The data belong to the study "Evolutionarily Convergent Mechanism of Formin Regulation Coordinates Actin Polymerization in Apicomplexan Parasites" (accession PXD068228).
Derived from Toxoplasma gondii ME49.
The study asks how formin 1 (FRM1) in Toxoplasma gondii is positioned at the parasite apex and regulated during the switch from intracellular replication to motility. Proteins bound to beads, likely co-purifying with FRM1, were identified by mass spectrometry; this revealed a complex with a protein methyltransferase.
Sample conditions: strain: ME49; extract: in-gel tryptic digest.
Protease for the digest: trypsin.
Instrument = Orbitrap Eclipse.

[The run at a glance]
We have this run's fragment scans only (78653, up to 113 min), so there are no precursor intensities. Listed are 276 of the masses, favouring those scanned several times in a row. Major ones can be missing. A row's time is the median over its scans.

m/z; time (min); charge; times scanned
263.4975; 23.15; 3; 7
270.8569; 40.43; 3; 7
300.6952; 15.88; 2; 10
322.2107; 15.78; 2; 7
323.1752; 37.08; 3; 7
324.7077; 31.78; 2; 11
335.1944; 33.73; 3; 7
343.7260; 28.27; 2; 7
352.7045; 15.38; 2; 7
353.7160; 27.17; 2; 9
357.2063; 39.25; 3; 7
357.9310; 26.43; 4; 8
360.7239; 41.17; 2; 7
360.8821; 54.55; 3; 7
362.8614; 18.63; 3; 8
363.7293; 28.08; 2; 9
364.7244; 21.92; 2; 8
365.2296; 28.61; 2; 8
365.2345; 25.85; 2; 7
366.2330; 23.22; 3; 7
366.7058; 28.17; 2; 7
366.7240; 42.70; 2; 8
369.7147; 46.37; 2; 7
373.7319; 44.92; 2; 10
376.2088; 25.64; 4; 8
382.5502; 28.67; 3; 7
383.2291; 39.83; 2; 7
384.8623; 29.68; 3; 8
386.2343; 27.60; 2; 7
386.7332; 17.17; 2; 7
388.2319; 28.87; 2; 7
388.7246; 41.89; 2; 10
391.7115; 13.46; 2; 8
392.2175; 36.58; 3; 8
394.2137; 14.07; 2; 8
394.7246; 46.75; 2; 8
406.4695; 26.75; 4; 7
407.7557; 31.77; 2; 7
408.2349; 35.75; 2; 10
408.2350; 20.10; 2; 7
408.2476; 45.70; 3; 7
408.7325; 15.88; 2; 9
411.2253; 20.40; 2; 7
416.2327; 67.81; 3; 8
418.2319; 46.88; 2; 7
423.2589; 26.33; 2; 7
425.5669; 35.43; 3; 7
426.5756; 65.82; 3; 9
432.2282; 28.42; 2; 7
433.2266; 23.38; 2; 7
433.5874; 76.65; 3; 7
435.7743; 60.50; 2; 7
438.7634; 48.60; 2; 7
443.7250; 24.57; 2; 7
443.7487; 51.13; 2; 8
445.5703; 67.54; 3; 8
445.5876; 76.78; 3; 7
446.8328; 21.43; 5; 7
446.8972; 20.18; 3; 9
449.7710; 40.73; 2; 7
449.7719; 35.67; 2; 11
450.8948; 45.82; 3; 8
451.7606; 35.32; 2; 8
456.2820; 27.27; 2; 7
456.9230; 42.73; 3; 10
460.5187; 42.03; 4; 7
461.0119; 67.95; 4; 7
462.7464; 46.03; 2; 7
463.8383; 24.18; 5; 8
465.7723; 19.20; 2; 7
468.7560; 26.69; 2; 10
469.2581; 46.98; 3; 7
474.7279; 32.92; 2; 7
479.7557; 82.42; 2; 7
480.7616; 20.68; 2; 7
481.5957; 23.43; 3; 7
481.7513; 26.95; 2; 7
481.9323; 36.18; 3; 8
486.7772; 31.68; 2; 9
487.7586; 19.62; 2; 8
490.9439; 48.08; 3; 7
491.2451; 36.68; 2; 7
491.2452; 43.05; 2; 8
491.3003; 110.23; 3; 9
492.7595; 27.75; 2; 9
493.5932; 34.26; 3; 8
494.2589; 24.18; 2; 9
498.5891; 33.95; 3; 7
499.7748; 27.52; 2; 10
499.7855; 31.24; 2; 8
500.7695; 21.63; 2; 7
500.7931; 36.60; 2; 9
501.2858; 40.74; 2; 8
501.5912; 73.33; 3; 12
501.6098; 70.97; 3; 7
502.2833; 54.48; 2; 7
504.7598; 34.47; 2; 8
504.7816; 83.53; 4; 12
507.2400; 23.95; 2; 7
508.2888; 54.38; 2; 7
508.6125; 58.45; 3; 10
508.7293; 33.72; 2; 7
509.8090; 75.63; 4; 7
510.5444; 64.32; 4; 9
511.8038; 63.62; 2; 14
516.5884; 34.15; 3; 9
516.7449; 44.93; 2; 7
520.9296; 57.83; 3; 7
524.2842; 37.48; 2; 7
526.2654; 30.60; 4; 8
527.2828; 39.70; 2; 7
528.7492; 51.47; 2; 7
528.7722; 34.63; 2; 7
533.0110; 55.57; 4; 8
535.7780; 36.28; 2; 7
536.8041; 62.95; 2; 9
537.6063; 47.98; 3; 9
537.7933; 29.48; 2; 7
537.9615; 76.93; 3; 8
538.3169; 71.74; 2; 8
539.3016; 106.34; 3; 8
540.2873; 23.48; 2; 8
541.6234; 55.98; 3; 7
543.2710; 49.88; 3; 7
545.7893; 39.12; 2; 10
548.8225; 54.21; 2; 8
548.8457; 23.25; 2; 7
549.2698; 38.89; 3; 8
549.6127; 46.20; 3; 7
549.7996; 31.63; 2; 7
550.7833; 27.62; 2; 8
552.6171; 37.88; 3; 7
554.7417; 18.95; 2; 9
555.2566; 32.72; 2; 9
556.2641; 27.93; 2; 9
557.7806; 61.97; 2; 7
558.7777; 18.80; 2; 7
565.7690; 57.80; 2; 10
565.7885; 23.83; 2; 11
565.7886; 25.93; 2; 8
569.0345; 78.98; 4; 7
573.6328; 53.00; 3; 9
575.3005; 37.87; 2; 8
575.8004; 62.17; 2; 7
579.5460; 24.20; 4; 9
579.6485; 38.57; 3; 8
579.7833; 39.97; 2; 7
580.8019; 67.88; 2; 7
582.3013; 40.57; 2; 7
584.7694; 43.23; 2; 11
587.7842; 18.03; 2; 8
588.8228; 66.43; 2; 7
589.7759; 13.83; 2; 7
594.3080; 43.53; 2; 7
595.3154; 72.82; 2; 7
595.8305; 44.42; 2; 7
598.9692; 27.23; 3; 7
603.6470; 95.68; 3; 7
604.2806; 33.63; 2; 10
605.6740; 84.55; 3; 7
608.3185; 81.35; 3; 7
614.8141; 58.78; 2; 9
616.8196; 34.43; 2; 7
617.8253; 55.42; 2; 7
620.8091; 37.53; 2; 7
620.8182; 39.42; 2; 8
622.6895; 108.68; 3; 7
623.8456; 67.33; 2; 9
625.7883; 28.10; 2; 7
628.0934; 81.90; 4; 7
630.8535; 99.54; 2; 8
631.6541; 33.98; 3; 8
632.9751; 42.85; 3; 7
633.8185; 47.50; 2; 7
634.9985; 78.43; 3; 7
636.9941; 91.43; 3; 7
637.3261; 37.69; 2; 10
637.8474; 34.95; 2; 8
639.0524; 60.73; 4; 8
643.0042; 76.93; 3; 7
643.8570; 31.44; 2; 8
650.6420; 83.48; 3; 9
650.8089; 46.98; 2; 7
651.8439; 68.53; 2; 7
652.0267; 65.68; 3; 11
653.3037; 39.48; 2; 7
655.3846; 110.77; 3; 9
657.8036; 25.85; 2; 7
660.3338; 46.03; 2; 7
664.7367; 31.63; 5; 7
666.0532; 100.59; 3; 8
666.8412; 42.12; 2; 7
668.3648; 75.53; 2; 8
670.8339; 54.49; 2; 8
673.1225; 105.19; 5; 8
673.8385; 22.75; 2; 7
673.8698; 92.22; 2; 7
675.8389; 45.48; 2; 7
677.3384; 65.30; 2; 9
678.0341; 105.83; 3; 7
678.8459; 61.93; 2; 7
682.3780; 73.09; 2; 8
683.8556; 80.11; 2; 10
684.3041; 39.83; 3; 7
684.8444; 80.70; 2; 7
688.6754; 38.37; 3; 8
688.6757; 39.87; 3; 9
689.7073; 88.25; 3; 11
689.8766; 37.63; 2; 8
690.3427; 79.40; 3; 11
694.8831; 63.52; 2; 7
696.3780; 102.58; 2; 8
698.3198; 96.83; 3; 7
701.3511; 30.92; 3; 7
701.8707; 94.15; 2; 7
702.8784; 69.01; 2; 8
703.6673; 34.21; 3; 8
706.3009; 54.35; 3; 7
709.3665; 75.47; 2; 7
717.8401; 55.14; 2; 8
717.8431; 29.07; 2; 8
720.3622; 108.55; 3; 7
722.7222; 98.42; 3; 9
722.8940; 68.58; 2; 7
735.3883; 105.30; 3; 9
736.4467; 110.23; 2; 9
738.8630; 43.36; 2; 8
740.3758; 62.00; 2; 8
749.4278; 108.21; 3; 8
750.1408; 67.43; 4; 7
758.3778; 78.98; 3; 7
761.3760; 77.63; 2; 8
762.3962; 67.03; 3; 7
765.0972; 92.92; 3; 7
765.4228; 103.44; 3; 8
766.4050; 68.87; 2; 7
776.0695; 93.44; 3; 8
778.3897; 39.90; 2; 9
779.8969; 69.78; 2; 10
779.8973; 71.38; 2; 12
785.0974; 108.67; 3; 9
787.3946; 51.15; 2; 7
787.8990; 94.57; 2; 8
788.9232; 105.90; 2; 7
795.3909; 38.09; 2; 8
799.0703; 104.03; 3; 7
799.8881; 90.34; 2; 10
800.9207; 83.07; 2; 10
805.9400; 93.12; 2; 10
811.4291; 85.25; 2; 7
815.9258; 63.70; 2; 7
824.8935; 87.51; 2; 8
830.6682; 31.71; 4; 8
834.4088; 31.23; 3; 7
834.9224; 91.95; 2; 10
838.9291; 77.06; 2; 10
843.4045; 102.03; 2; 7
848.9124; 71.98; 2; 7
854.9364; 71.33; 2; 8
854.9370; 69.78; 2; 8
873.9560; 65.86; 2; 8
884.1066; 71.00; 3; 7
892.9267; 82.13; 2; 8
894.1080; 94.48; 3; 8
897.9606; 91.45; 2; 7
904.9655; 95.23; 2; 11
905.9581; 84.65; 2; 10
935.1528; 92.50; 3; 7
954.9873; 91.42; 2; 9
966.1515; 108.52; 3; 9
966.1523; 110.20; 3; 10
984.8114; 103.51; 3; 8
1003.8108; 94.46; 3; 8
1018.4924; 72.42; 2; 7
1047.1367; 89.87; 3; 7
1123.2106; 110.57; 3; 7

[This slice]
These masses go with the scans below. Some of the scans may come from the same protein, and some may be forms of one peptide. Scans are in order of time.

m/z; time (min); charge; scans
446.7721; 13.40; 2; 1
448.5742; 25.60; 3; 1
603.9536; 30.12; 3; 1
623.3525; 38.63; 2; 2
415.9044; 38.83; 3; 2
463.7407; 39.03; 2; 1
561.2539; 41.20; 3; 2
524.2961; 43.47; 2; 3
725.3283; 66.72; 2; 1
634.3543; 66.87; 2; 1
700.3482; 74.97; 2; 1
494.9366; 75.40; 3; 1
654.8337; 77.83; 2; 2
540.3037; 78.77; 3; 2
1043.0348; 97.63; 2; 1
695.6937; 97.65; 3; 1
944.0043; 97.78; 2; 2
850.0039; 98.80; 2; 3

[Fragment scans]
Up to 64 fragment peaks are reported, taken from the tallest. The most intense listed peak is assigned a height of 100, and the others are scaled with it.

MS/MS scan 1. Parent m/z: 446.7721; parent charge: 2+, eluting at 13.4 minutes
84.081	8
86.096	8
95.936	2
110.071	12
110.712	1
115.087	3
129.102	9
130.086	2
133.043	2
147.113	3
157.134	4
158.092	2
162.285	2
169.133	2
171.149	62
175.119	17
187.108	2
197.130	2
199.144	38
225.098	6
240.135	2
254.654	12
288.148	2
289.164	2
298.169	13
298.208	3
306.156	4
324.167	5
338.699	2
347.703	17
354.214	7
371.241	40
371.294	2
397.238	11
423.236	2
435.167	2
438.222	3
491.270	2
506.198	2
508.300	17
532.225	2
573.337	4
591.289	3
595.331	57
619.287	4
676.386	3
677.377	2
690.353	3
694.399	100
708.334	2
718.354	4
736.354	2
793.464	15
Ions assigned: 175.12: y1; 371.24: y3; 508.30: y4; 254.65: y4++; 595.33: y5; 298.17: y5++; 694.40: y6; 347.70: y6++; 793.46: y7; 397.24: y7++; 199.14: b2; 158.09: y1-NH3; 354.21: y3-NH3; 491.27: y4-NH3; 289.16: y5-H2O++; 676.39: y6-H2O; 677.38: y6-NH3; 338.70: y6-H2O++; 171.15: a2; 169.13: internal-PV-CO; 187.11: internal-VS; 197.13: internal-PV; 225.10: internal-SH; 306.16: internal-VSH-H2O; 324.17: internal-VSH; 423.24: internal-VVSH; 110.07: imm H
Putative IDs:
1. VVVSHPVR 99%
Protein: Bacterial alpha-2-macroglobulin MG10 domain-containing protein (TGME49_288000, S8EWM8)

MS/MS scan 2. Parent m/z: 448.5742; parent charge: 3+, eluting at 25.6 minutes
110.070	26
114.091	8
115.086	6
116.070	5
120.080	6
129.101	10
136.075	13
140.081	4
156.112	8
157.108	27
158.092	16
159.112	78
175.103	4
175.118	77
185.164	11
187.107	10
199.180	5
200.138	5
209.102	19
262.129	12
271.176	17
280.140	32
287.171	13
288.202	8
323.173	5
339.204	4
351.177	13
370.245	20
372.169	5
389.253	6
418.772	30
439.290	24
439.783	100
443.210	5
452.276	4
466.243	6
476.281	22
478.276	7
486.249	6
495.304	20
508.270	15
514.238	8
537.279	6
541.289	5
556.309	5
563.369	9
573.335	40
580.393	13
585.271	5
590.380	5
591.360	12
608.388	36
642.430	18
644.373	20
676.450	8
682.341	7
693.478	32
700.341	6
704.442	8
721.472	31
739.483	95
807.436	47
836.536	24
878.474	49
Ions assigned: 175.12: y1; 288.20: y2; 389.25: y3; 476.28: y4; 573.34: y5; 287.17: y5++; 644.37: y6; 807.44: y7; 878.47: y8; 508.27: y9++; 187.11: b2; 466.24: b5; 537.28: b6; 700.34: b7; 157.11: y1-H2O; 158.09: y1-NH3; 271.18: y2-NH3; 556.31: y5-NH3; 159.11: a2; 209.10: internal-AH; 280.14: internal-AAH; 351.18: internal-AAHA; 372.17: internal-HAY; 110.07: imm H; 136.08: imm Y
Putative IDs:
1. SVAAHAYAPSTLR 99%
Protein: Bacterial alpha-2-macroglobulin MG10 domain-containing protein (TGME49_288000, S8EWM8)

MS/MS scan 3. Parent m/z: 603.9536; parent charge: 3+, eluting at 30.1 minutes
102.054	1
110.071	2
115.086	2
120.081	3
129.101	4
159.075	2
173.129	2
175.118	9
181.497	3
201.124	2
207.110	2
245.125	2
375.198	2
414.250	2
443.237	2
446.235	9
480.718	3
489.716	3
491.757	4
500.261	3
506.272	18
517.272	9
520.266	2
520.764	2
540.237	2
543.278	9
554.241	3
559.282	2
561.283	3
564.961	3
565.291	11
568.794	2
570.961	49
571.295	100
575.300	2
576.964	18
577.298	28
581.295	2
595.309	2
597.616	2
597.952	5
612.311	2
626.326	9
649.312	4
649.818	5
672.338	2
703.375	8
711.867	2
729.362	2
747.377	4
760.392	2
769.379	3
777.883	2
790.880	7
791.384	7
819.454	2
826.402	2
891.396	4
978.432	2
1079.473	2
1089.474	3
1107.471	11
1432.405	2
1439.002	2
Ions assigned: 175.12: y1; 375.20: y3; 446.24: y4; 517.27: y5; 703.38: y7; 500.26: b4; 891.40: b7; 978.43: b8; 489.72: b8++; 1107.47: b9; 554.24: b9++; 480.72: b8-H2O++; 1079.47: a9; 597.95: parent-H2O+++; 102.05: imm E; 110.07: imm H; 120.08: imm F
Putative IDs:
1. KAYHFEDSEVSAAAER 99%
Protein: Bacterial alpha-2-macroglobulin MG10 domain-containing protein (TGME49_288000, S8EWM8)

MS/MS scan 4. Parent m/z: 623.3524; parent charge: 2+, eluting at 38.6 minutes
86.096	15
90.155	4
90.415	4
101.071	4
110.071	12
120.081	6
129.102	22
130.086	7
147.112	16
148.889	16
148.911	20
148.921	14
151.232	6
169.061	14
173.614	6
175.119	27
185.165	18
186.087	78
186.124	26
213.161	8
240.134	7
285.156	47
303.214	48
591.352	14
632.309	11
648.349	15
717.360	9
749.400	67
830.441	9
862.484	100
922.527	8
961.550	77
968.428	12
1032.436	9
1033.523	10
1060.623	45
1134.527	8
Ions assigned: 175.12: y1; 303.21: y2; 648.35: y5; 749.40: y6; 862.48: y7; 961.55: y8; 1060.62: y9; 186.09: b2; 285.16: b3; 169.06: b2-NH3; 185.17: internal-VL-CO; 213.16: internal-VL; 86.10: imm L/I; 101.07: imm Q
Putative IDs:
1. GQVVLTMVDKR 99%
Protein: Bacterial alpha-2-macroglobulin MG10 domain-containing protein (TGME49_288000, S8EWM8)

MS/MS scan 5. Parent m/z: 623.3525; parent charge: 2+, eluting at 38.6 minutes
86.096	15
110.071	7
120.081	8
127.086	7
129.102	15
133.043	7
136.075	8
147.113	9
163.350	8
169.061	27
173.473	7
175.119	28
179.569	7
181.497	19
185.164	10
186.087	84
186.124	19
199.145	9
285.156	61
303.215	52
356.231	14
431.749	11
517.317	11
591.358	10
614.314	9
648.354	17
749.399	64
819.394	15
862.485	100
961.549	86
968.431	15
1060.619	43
Same precursor as scan 4 and at about the same time. The peaks in common include scan 4's b3, y1, y2, y5, y6, y7, y8 and y9.
Ions assigned: 175.12: y1; 303.22: y2; 517.32: y4; 648.35: y5; 749.40: y6; 862.49: y7; 431.75: y7++; 961.55: y8; 1060.62: y9; 186.09: b2; 285.16: b3; 169.06: b2-NH3; 199.15: internal-VV; 86.10: imm L/I
Putative IDs:
1. GQVVLTMVDKR 99%
Protein: Bacterial alpha-2-macroglobulin MG10 domain-containing protein (TGME49_288000, S8EWM8)

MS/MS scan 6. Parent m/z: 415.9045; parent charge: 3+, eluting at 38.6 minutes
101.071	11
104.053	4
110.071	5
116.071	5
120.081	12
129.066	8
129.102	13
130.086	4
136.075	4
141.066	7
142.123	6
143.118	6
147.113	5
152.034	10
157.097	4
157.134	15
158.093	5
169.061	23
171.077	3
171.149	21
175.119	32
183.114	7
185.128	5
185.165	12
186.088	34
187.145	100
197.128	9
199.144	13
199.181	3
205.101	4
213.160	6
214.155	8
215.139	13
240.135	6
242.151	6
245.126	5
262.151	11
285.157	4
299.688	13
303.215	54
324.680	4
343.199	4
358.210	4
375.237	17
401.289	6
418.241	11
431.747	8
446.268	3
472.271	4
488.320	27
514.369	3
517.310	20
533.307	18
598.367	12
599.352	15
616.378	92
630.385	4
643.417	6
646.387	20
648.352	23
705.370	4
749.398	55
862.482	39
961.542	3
Same neutral mass as scan 5, in a different charge state and at about the same time. Recurring here: scan 5's y1, y2, y4, y5, y6, y7, y7++ and y8.
Ions assigned: 175.12: y1; 303.22: y2; 418.24: y3; 517.31: y4; 648.35: y5; 324.68: y5++; 749.40: y6; 862.48: y7; 431.75: y7++; 961.54: y8; 186.09: b2; 285.16: b3; 472.27: y8-H2O++; 169.06: b2-NH3; 158.09: a2; 343.20: internal-VDK; 101.07: imm Q; 104.05: imm M
Putative IDs:
1. GQVVLTMVDKR 99%
Protein: Bacterial alpha-2-macroglobulin MG10 domain-containing protein (TGME49_288000, S8EWM8)

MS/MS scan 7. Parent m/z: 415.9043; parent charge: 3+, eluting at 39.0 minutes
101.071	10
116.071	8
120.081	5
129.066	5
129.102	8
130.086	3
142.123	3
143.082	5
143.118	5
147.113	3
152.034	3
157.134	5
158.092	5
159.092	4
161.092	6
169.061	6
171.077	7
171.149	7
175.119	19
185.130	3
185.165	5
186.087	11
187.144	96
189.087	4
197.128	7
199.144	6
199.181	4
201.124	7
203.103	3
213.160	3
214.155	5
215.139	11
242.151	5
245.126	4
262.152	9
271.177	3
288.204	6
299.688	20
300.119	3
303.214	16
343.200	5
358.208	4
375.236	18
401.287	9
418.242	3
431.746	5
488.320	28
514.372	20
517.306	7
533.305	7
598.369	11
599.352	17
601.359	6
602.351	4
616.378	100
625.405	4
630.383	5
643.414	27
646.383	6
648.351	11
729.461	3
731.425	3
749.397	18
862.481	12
Same precursor as scan 6 and at about the same time. Recurring here: that scan's y1, y2, y3, y4, y5, y6, y7 and y7++.
Ions assigned: 175.12: y1; 303.21: y2; 418.24: y3; 517.31: y4; 648.35: y5; 749.40: y6; 862.48: y7; 431.75: y7++; 186.09: b2; 169.06: b2-NH3; 158.09: a2; 101.07: imm Q
Putative IDs:
1. GQVVLTMVDKR 99%
Protein: Bacterial alpha-2-macroglobulin MG10 domain-containing protein (TGME49_288000, S8EWM8)

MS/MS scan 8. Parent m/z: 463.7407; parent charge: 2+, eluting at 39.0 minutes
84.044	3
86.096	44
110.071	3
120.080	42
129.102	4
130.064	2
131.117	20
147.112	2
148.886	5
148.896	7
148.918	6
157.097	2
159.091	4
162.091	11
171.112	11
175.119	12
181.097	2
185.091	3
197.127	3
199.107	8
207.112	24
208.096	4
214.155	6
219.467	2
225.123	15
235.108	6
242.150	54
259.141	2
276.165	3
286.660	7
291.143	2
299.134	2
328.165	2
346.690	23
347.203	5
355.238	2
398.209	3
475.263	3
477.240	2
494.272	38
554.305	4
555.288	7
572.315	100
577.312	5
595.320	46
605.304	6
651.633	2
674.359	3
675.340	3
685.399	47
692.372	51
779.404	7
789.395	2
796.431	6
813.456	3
Ions assigned: 175.12: y1; 276.17: y2; 347.20: y3; 494.27: y4; 595.32: y5; 692.37: y6; 346.69: y6++; 779.40: y7; 235.11: b2; 259.14: y2-NH3; 577.31: y5-H2O; 674.36: y6-H2O; 675.34: y6-NH3; 207.11: a2; 120.08: imm F
Putative IDs:
1. FSPTFATR 99%
Protein: Bacterial alpha-2-macroglobulin MG10 domain-containing protein (TGME49_288000, S8EWM8)
Further peaks fit a co-eluting peptide: LQIPSNVR [z=2] - 242.15: b2; 475.26: y4; 572.32: y5; 685.40: y6; 813.46: y7

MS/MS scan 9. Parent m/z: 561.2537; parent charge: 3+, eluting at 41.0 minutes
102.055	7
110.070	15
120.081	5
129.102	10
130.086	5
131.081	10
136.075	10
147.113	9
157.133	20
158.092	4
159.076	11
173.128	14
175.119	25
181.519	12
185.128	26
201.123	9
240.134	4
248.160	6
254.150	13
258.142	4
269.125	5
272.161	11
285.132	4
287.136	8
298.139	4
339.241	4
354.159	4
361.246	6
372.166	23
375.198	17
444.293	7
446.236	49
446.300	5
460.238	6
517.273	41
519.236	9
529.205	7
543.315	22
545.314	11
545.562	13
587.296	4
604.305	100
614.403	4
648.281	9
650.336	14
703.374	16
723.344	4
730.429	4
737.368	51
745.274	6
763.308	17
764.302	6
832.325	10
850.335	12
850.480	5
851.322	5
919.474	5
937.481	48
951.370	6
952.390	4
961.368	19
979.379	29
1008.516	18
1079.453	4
Against scan 3, the neutral mass is about 128.10 Da lighter. The peaks in common include scan 3's y1, y3, y4, y5 and y7. Moved by the same mass: that scan's b4 to 372.17 (b3 here), b7 to 763.31 (b6 here), b8 to 850.34 (b7 here), b9 to 979.38 (b8 here).
Ions assigned: 175.12: y1; 375.20: y3; 446.24: y4; 517.27: y5; 604.31: y6; 703.37: y7; 372.17: b3; 519.24: b4; 648.28: b5; 763.31: b6; 850.34: b7; 979.38: b8; 158.09: y1-NH3; 287.14: y2-NH3; 354.16: b3-H2O; 832.33: b7-H2O; 961.37: b8-H2O; 131.08: internal-SA-CO; 159.08: internal-SA; 529.21: internal-HFED; 102.06: imm E; 110.07: imm H; 120.08: imm F; 136.08: imm Y
Putative IDs:
1. AYHFEDSEVSAAAER 99%
Protein: Bacterial alpha-2-macroglobulin MG10 domain-containing protein (TGME49_288000, S8EWM8)

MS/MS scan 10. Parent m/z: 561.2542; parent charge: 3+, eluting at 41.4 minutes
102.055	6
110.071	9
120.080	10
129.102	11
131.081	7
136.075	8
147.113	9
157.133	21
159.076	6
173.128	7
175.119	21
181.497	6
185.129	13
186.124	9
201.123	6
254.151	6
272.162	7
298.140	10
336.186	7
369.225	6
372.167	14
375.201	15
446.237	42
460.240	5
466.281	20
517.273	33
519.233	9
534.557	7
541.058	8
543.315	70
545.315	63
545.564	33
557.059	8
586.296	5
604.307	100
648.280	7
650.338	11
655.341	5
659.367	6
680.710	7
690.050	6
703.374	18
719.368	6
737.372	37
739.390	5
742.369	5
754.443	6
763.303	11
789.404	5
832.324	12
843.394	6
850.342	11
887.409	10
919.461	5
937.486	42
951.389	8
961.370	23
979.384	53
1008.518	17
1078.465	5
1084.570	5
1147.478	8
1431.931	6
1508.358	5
Same precursor as scan 9 and at about the same time. The peaks in common include that scan's b7, b8, y1, y3, y4, y5, y6 and y7.
Ions assigned: 175.12: y1; 375.20: y3; 446.24: y4; 517.27: y5; 604.31: y6; 703.37: y7; 919.46: y9; 372.17: b3; 519.23: b4; 648.28: b5; 763.30: b6; 850.34: b7; 979.38: b8; 586.30: y6-H2O; 832.32: b7-H2O; 961.37: b8-H2O; 1147.48: b10-H2O; 951.39: a8; 131.08: internal-SA-CO; 159.08: internal-SA; 102.06: imm E; 110.07: imm H; 120.08: imm F; 136.08: imm Y
Putative IDs:
1. AYHFEDSEVSAAAER 99%
Protein: Bacterial alpha-2-macroglobulin MG10 domain-containing protein (TGME49_288000, S8EWM8)

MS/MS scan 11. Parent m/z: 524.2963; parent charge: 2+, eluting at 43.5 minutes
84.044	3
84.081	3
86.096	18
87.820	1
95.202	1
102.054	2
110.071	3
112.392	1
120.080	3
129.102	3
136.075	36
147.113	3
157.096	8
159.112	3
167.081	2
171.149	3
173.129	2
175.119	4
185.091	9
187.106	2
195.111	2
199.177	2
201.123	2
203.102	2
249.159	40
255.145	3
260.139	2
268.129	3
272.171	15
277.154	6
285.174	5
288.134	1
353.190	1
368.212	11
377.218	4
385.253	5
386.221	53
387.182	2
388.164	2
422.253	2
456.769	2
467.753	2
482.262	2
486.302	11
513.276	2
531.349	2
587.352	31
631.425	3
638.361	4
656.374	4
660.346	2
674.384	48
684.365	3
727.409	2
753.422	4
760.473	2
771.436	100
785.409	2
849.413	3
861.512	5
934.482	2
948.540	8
Ions assigned: 175.12: y1; 272.17: y2; 385.25: y3; 486.30: y4; 587.35: y5; 674.38: y6; 771.44: y7; 386.22: y7++; 467.75: y8++; 277.15: b2; 255.15: y2-NH3; 285.17: y5-H2O++; 656.37: y6-H2O; 753.42: y7-H2O; 377.22: y7-H2O++; 249.16: a2; 157.10: internal-PS-CO; 167.08: internal-PS-H2O; 185.09: internal-PS; 203.10: internal-TT; 86.10: imm L/I; 136.08: imm Y
Putative IDs:
1. LYPSTTLPR 99%
Protein: Bacterial alpha-2-macroglobulin MG10 domain-containing protein (TGME49_288000, S8EWM8)

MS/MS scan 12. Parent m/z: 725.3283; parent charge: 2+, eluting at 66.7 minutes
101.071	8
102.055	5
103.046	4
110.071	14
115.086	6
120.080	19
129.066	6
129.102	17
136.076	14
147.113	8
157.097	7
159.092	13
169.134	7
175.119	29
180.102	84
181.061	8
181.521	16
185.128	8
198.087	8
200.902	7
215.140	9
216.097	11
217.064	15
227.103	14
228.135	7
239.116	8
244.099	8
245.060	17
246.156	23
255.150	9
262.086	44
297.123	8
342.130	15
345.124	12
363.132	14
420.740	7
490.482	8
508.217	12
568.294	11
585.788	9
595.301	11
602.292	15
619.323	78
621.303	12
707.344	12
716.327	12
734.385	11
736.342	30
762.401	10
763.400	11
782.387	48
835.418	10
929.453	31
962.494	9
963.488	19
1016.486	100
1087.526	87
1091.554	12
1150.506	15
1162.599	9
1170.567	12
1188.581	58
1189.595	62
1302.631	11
Ions assigned: 175.12: y1; 246.16: y2; 619.32: y5; 782.39: y6; 929.45: y7; 1016.49: y8; 1087.53: y9; 1188.58: y10; 1302.63: y11; 262.09: b2; 363.13: b3; 602.29: y5-NH3; 1170.57: y10-H2O; 585.79: y10-H2O++; 198.09: b2-CH4SO; 245.06: b2-NH3; 345.12: b3-H2O; 716.33: parent-H2O++; 216.10: internal-NT; 102.06: imm E; 120.08: imm F; 136.08: imm Y; 1189.60: y10 isotope
Putative IDs:
1. M(ox)NTASFYPFEAR 99%
Protein: Bacterial alpha-2-macroglobulin MG10 domain-containing protein (TGME49_288000, S8EWM8)

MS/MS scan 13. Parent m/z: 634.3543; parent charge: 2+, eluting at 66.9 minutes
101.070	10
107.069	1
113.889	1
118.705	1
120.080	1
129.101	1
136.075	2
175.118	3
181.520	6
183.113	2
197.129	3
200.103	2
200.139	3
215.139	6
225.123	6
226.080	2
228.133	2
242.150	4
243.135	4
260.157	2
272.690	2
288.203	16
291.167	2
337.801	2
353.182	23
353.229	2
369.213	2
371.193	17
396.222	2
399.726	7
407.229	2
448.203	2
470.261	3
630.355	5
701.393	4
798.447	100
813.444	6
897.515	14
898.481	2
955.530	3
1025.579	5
Ions assigned: 175.12: y1; 288.20: y2; 630.36: y6; 701.39: y7; 798.45: y8; 399.73: y8++; 897.52: y9; 1025.58: y10; 243.14: b2; 371.19: b3; 470.26: b4; 225.12: b2-H2O; 353.18: b3-H2O; 215.14: a2; 197.13: internal-VP; 200.10: internal-AGA; 200.14: internal-QV-CO; 228.13: internal-QV; 242.15: internal-LQ; 396.22: internal-QVPA; 101.07: imm Q
Putative IDs:
1. ELQVPAGAVDLR 99%
Protein: Bacterial alpha-2-macroglobulin MG10 domain-containing protein (TGME49_288000, S8EWM8)

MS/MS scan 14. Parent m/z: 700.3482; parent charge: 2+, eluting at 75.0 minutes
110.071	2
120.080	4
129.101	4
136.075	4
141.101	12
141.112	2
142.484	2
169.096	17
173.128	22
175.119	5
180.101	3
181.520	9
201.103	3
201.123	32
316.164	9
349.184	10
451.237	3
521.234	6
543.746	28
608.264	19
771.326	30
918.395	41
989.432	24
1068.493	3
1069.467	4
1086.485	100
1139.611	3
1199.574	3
Ions assigned: 175.12: y1; 349.18: y3; 521.23: y5; 608.26: y6; 771.33: y7; 918.40: y8; 989.43: y9; 1086.49: y10; 543.75: y10++; 1199.57: y11; 201.12: b2; 1069.47: y10-NH3; 173.13: a2; 141.10: internal-PA-CO; 169.10: internal-PA; 316.16: internal-PAF; 120.08: imm F; 136.08: imm Y
Putative IDs:
1. SLLPAFYSGDSSR 99%
Protein: Bacterial alpha-2-macroglobulin MG10 domain-containing protein (TGME49_288000, S8EWM8)

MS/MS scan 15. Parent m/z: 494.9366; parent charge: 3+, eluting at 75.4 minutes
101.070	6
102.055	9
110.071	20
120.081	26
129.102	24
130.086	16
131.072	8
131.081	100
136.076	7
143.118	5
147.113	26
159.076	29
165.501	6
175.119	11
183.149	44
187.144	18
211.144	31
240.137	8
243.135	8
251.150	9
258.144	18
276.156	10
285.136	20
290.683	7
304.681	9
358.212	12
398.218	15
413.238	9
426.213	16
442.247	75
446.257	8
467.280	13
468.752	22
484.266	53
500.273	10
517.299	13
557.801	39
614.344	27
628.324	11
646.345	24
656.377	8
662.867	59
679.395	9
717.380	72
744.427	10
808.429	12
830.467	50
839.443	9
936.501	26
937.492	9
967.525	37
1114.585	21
Ions assigned: 147.11: y1; 276.16: y2; 517.30: y4; 646.35: y5; 717.38: y6; 830.47: y7; 967.53: y8; 484.27: y8++; 1114.59: y9; 557.80: y9++; 614.34: y10++; 662.87: y11++; 442.25: y11+++; 159.08: b2; 129.10: y1-H2O; 130.09: y1-NH3; 258.14: y2-H2O; 500.27: y4-NH3; 628.32: y5-H2O; 131.08: a2; 183.15: internal-PL-CO; 211.14: internal-PL; 243.14: internal-LE; 251.15: internal-HL; 285.14: internal-FH; 358.21: internal-PLF; 398.22: internal-LFH; 679.40: internal-PLFHLA; 101.07: imm Q; 102.06: imm E; 110.07: imm H; 120.08: imm F
Putative IDs:
1. SAPLFHLAEQLEK 99%
Protein: Bacterial alpha-2-macroglobulin MG10 domain-containing protein (TGME49_288000, S8EWM8)

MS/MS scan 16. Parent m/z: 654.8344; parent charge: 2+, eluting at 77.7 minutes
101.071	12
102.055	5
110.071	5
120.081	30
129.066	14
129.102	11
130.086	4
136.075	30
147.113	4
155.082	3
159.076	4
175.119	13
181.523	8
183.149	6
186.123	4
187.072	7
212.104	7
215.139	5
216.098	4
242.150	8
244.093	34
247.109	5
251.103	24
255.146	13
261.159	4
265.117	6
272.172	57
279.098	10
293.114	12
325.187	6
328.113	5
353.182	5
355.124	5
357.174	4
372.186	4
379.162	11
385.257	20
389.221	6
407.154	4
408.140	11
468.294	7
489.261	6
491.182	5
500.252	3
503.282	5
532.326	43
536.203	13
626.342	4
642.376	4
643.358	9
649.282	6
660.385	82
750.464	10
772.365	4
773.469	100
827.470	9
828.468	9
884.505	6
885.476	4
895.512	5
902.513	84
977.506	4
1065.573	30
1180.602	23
Ions assigned: 175.12: y1; 272.17: y2; 385.26: y3; 532.33: y4; 660.39: y5; 773.47: y6; 902.51: y7; 1065.57: y8; 1180.60: y9; 129.07: b2; 244.09: b3; 407.15: b4; 536.20: b5; 649.28: b6; 255.15: y2-NH3; 643.36: y5-NH3; 884.51: y7-H2O; 885.48: y7-NH3; 101.07: a2; 216.10: a3; 379.16: a4; 159.08: internal-AD-CO; 187.07: internal-AD; 242.15: internal-IQ; 251.10: internal-DY-CO; 261.16: internal-FL; 265.12: internal-YE-CO; 279.10: internal-DY; 293.11: internal-YE; 389.22: internal-IQF; 408.14: internal-DYE; 102.06: imm E; 120.08: imm F; 136.08: imm Y
Putative IDs:
1. GADYEIQFLPR 99%
Protein: Bacterial alpha-2-macroglobulin MG10 domain-containing protein (TGME49_288000, S8EWM8)

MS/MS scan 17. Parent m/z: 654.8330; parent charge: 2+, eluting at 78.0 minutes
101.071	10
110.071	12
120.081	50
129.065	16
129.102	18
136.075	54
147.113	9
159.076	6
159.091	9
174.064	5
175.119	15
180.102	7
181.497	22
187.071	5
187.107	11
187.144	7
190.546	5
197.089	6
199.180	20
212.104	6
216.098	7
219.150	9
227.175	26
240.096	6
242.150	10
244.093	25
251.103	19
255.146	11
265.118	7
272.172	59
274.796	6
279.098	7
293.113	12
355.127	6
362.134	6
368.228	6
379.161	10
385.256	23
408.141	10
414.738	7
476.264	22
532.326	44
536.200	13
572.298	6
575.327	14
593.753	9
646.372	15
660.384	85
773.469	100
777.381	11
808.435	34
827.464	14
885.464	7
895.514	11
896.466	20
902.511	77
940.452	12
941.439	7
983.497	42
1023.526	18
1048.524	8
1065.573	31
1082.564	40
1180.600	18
The same precursor as scan 16 and at about the same time. The peaks in common include scan 16's y2, y3, y4, y5, y6, y7, y8 and y9.
Ions assigned: 175.12: y1; 272.17: y2; 385.26: y3; 532.33: y4; 660.38: y5; 773.47: y6; 902.51: y7; 1065.57: y8; 1180.60: y9; 129.07: b2; 244.09: b3; 536.20: b5; 255.15: y2-NH3; 368.23: y3-NH3; 101.07: a2; 216.10: a3; 159.08: internal-AD-CO; 187.07: internal-AD; 242.15: internal-IQ; 251.10: internal-DY-CO; 265.12: internal-YE-CO; 279.10: internal-DY; 293.11: internal-YE; 408.14: internal-DYE; 120.08: imm F; 136.08: imm Y
Putative IDs:
1. GADYEIQFLPR 99%
Protein: Bacterial alpha-2-macroglobulin MG10 domain-containing protein (TGME49_288000, S8EWM8)

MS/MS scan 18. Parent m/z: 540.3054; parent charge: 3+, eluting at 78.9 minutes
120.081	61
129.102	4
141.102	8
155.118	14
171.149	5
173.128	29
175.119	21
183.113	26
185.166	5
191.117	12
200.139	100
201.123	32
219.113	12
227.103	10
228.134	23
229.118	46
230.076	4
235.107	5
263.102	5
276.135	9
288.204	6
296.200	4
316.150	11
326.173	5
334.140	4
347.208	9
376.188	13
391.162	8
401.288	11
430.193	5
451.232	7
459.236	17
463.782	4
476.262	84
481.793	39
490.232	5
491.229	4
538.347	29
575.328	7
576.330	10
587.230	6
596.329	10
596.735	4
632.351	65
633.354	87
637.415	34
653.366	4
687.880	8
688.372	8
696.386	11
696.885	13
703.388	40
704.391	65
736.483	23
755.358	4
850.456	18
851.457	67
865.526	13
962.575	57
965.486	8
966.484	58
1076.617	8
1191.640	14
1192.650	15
Ions assigned: 175.12: y1; 288.20: y2; 401.29: y3; 538.35: y4; 637.42: y5; 736.48: y6; 865.53: y7; 962.58: y8; 481.79: y8++; 1076.62: y9; 1191.64: y10; 596.33: y10++; 696.39: y12++; 228.13: b2; 687.88: y12-NH3++; 200.14: a2; 316.15: internal-SLD; 326.17: internal-PEV; 430.19: internal-SLDN; 696.89: y12++ isotope; 1192.65: y10 isotope
Putative IDs:
1. NISLDNPEVVHLLR 90%
Protein: Bacterial alpha-2-macroglobulin MG10 domain-containing protein (TGME49_288000, S8EWM8)
Further peaks fit a co-eluting peptide: IDFAGVPGFR [z=2] - 229.12: b2; 376.19: b3; 476.26: y4; 575.33: y5; 632.35: y6; 703.39: y7; 850.46: y8; 965.49: y9

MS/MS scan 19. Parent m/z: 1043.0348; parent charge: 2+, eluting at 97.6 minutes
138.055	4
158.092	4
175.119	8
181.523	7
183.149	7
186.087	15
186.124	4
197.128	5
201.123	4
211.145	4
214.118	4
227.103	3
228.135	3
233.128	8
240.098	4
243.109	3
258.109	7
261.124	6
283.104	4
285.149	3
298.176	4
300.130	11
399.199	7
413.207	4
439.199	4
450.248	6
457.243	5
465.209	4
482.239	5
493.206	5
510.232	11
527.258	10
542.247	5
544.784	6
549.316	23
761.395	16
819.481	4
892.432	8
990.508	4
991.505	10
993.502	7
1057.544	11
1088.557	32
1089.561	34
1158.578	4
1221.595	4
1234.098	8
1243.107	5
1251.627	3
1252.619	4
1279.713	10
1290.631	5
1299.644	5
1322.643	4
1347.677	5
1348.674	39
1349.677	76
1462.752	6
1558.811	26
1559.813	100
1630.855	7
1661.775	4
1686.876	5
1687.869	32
Ions assigned: 175.12: y1; 450.25: y4; 549.32: y5; 761.40: y7; 892.43: y8; 991.51: y9; 1088.56: y10; 544.78: y10++; 1251.63: y11; 1348.67: y12; 1558.81: y14; 1686.88: y16; 186.09: b2; 300.13: b3; 399.20: b4; 527.26: b6; 283.10: b3-NH3; 439.20: b5-NH3; 510.23: b6-NH3; 158.09: a2; 228.14: internal-VGA; 457.24: internal-PYPV; 1089.56: y10 isotope
Putative IDs:
1. NANVGAPLPYPVMPDVGAFR 99%
Protein: Bacterial alpha-2-macroglobulin MG10 domain-containing protein (TGME49_288000, S8EWM8)

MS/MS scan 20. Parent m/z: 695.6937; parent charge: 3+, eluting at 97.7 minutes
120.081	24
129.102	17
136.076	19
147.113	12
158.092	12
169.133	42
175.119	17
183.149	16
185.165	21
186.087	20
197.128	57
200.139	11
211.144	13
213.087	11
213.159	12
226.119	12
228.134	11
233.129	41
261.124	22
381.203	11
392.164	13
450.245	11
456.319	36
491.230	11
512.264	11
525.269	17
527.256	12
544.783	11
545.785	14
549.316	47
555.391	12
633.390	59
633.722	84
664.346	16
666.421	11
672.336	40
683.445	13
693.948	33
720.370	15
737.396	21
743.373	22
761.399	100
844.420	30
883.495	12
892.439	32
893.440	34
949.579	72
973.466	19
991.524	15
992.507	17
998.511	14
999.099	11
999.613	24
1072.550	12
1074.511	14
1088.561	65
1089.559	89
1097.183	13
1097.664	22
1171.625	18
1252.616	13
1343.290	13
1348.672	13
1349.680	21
The same neutral mass as scan 19, at another charge and at about the same time. The peaks in common include that scan's y1, y4, y5, y7, y8, y10, y10++ and y12.
Ions assigned: 175.12: y1; 450.25: y4; 549.32: y5; 664.35: y6; 761.40: y7; 381.20: y7++; 892.44: y8; 1088.56: y10; 544.78: y10++; 1348.67: y12; 186.09: b2; 527.26: b6; 737.40: b8; 743.37: y7-H2O; 720.37: b8-NH3; 158.09: a2; 226.12: internal-GAP; 228.13: internal-VGA; 491.23: internal-YPVM; 120.08: imm F; 136.08: imm Y; 893.44: y8 isotope
Putative IDs:
1. NANVGAPLPYPVMPDVGAFR 99%
Protein: Bacterial alpha-2-macroglobulin MG10 domain-containing protein (TGME49_288000, S8EWM8)

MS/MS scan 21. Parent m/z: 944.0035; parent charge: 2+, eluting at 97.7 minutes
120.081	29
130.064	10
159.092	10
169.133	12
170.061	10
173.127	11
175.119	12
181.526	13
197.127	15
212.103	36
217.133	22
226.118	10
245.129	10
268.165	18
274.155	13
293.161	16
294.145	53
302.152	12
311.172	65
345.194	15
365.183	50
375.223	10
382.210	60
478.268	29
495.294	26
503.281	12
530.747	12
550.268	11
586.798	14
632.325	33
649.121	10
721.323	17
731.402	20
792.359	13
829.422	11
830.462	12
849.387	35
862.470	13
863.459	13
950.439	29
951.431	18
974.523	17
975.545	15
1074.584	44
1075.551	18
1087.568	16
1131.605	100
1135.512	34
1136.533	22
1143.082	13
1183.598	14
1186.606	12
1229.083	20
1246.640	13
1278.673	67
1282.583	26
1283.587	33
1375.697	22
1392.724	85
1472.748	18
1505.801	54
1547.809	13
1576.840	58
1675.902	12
Ions assigned: 375.22: y3; 503.28: y4; 632.33: y5; 731.40: y6; 830.46: y7; 1074.58: y9; 1131.61: y10; 1278.67: y11; 1392.72: y12; 1505.80: y13; 1576.84: y14; 1675.90: y15; 212.10: b2; 311.17: b3; 382.21: b4; 495.29: b5; 1375.70: y12-NH3; 293.16: b3-H2O; 294.15: b3-NH3; 365.18: b4-NH3; 478.27: b5-NH3; 169.13: internal-PV-CO; 197.13: internal-PV; 217.13: internal-PF-CO; 245.13: internal-PF; 268.17: internal-PVA; 302.15: internal-FGP; 120.08: imm F
Putative IDs:
1. NPVALNFGPFVVEQEVK 99%
Protein: Bacterial alpha-2-macroglobulin MG10 domain-containing protein (TGME49_288000, S8EWM8)

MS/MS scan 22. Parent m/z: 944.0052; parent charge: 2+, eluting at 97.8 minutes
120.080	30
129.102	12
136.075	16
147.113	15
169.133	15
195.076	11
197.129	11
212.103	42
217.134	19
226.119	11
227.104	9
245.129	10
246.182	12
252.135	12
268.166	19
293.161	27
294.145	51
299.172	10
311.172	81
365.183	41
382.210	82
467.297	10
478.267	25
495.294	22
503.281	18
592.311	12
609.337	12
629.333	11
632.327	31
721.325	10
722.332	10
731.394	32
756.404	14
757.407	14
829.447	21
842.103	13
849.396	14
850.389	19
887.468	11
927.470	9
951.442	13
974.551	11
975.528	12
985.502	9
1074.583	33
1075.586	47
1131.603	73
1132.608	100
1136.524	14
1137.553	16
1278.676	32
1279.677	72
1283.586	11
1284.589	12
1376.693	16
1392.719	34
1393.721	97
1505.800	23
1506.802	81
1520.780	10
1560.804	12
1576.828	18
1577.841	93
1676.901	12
Same precursor as scan 21 and at about the same time. Recurring here: scan 21's y5, y6, y9, y10, y11, y12, y13 and y14.
Ions assigned: 147.11: y1; 246.18: y2; 503.28: y4; 632.33: y5; 731.39: y6; 1074.58: y9; 1131.60: y10; 1278.68: y11; 1392.72: y12; 1505.80: y13; 1576.83: y14; 212.10: b2; 311.17: b3; 382.21: b4; 495.29: b5; 609.34: b6; 756.40: b7; 129.10: y1-H2O; 829.45: y15-H2O++; 195.08: b2-NH3; 293.16: b3-H2O; 294.15: b3-NH3; 365.18: b4-NH3; 478.27: b5-NH3; 592.31: b6-NH3; 467.30: a5; 169.13: internal-PV-CO; 197.13: internal-PV; 217.13: internal-PF-CO; 245.13: internal-PF; 268.17: internal-PVA; 299.17: internal-ALN; 120.08: imm F; 1132.61: y10 isotope
Putative IDs:
1. NPVALNFGPFVVEQEVK 99%
Protein: Bacterial alpha-2-macroglobulin MG10 domain-containing protein (TGME49_288000, S8EWM8)

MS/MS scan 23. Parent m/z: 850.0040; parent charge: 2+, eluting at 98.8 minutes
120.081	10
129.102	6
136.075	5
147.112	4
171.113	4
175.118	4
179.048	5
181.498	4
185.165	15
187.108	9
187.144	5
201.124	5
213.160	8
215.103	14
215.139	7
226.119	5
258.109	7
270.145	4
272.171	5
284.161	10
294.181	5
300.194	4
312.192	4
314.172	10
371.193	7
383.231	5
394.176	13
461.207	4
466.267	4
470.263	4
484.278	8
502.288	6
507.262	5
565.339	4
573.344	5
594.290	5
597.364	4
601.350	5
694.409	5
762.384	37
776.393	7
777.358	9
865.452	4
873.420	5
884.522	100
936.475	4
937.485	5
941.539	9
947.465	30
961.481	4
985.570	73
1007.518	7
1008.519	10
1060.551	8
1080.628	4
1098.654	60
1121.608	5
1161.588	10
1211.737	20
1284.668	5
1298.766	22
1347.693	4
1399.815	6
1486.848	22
Ions assigned: 175.12: y1; 272.17: y2; 573.34: y5; 884.52: y8; 985.57: y9; 1098.65: y10; 1211.74: y11; 1298.77: y12; 1399.82: y13; 1486.85: y14; 213.16: b2; 300.19: b3; 601.35: b6; 484.28: y9-H2O++; 1080.63: y10-H2O; 597.36: y11-H2O++; 383.23: b4-H2O; 470.26: b5-H2O; 185.17: a2; 187.11: internal-VS; 187.14: internal-LT-CO; 201.12: internal-SL; 215.14: internal-LT; 294.18: internal-LTP-H2O; 312.19: internal-LTP
Putative IDs:
1. LVSTSLLTPLTSLTPR 99%
Protein: Bacterial alpha-2-macroglobulin MG10 domain-containing protein (TGME49_288000, S8EWM8)

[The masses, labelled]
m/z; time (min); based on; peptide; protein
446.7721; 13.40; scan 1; VVVSHPVR; Bacterial alpha-2-macroglobulin MG10 domain-containing protein (S8EWM8)
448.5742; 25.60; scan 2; SVAAHAYAPSTLR; Bacterial alpha-2-macroglobulin MG10 domain-containing protein (S8EWM8)
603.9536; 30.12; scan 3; KAYHFEDSEVSAAAER; Bacterial alpha-2-macroglobulin MG10 domain-containing protein (S8EWM8)
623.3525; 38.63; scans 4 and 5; GQVVLTMVDKR; Bacterial alpha-2-macroglobulin MG10 domain-containing protein (S8EWM8)
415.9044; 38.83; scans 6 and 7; GQVVLTMVDKR; Bacterial alpha-2-macroglobulin MG10 domain-containing protein (S8EWM8)
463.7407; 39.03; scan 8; FSPTFATR; Bacterial alpha-2-macroglobulin MG10 domain-containing protein (S8EWM8)
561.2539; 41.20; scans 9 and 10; AYHFEDSEVSAAAER; Bacterial alpha-2-macroglobulin MG10 domain-containing protein (S8EWM8)
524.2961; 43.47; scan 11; LYPSTTLPR; Bacterial alpha-2-macroglobulin MG10 domain-containing protein (S8EWM8)
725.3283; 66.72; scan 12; M(ox)NTASFYPFEAR; Bacterial alpha-2-macroglobulin MG10 domain-containing protein (S8EWM8)
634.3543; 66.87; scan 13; ELQVPAGAVDLR; Bacterial alpha-2-macroglobulin MG10 domain-containing protein (S8EWM8)
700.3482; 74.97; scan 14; SLLPAFYSGDSSR; Bacterial alpha-2-macroglobulin MG10 domain-containing protein (S8EWM8)
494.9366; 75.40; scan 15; SAPLFHLAEQLEK; Bacterial alpha-2-macroglobulin MG10 domain-containing protein (S8EWM8)
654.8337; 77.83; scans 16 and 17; GADYEIQFLPR; Bacterial alpha-2-macroglobulin MG10 domain-containing protein (S8EWM8)
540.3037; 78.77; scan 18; NISLDNPEVVHLLR; Bacterial alpha-2-macroglobulin MG10 domain-containing protein (S8EWM8)
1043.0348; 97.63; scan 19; NANVGAPLPYPVMPDVGAFR; Bacterial alpha-2-macroglobulin MG10 domain-containing protein (S8EWM8)
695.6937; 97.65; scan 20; NANVGAPLPYPVMPDVGAFR; Bacterial alpha-2-macroglobulin MG10 domain-containing protein (S8EWM8)
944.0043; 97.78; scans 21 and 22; NPVALNFGPFVVEQEVK; Bacterial alpha-2-macroglobulin MG10 domain-containing protein (S8EWM8)
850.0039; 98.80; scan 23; LVSTSLLTPLTSLTPR; Bacterial alpha-2-macroglobulin MG10 domain-containing protein (S8EWM8)

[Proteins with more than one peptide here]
- Scans 1, 2, 3, 4, 5, 6, 7, 8, 9, 10, 11, 12, 13, 14, 15, 16, 17, 18, 19, 20, 21, 22 and 23: 16 peptides of Bacterial alpha-2-macroglobulin MG10 domain-containing protein (TGME49_288000, S8EWM8). These scans cover residues 1650-1695, 1757-1764, 1795-1805, 1811-1823, 1986-1996, 2117-2129, 2155-2170, 2274-2319, 2375-2390 and 2393-2405 of its 2983 residues.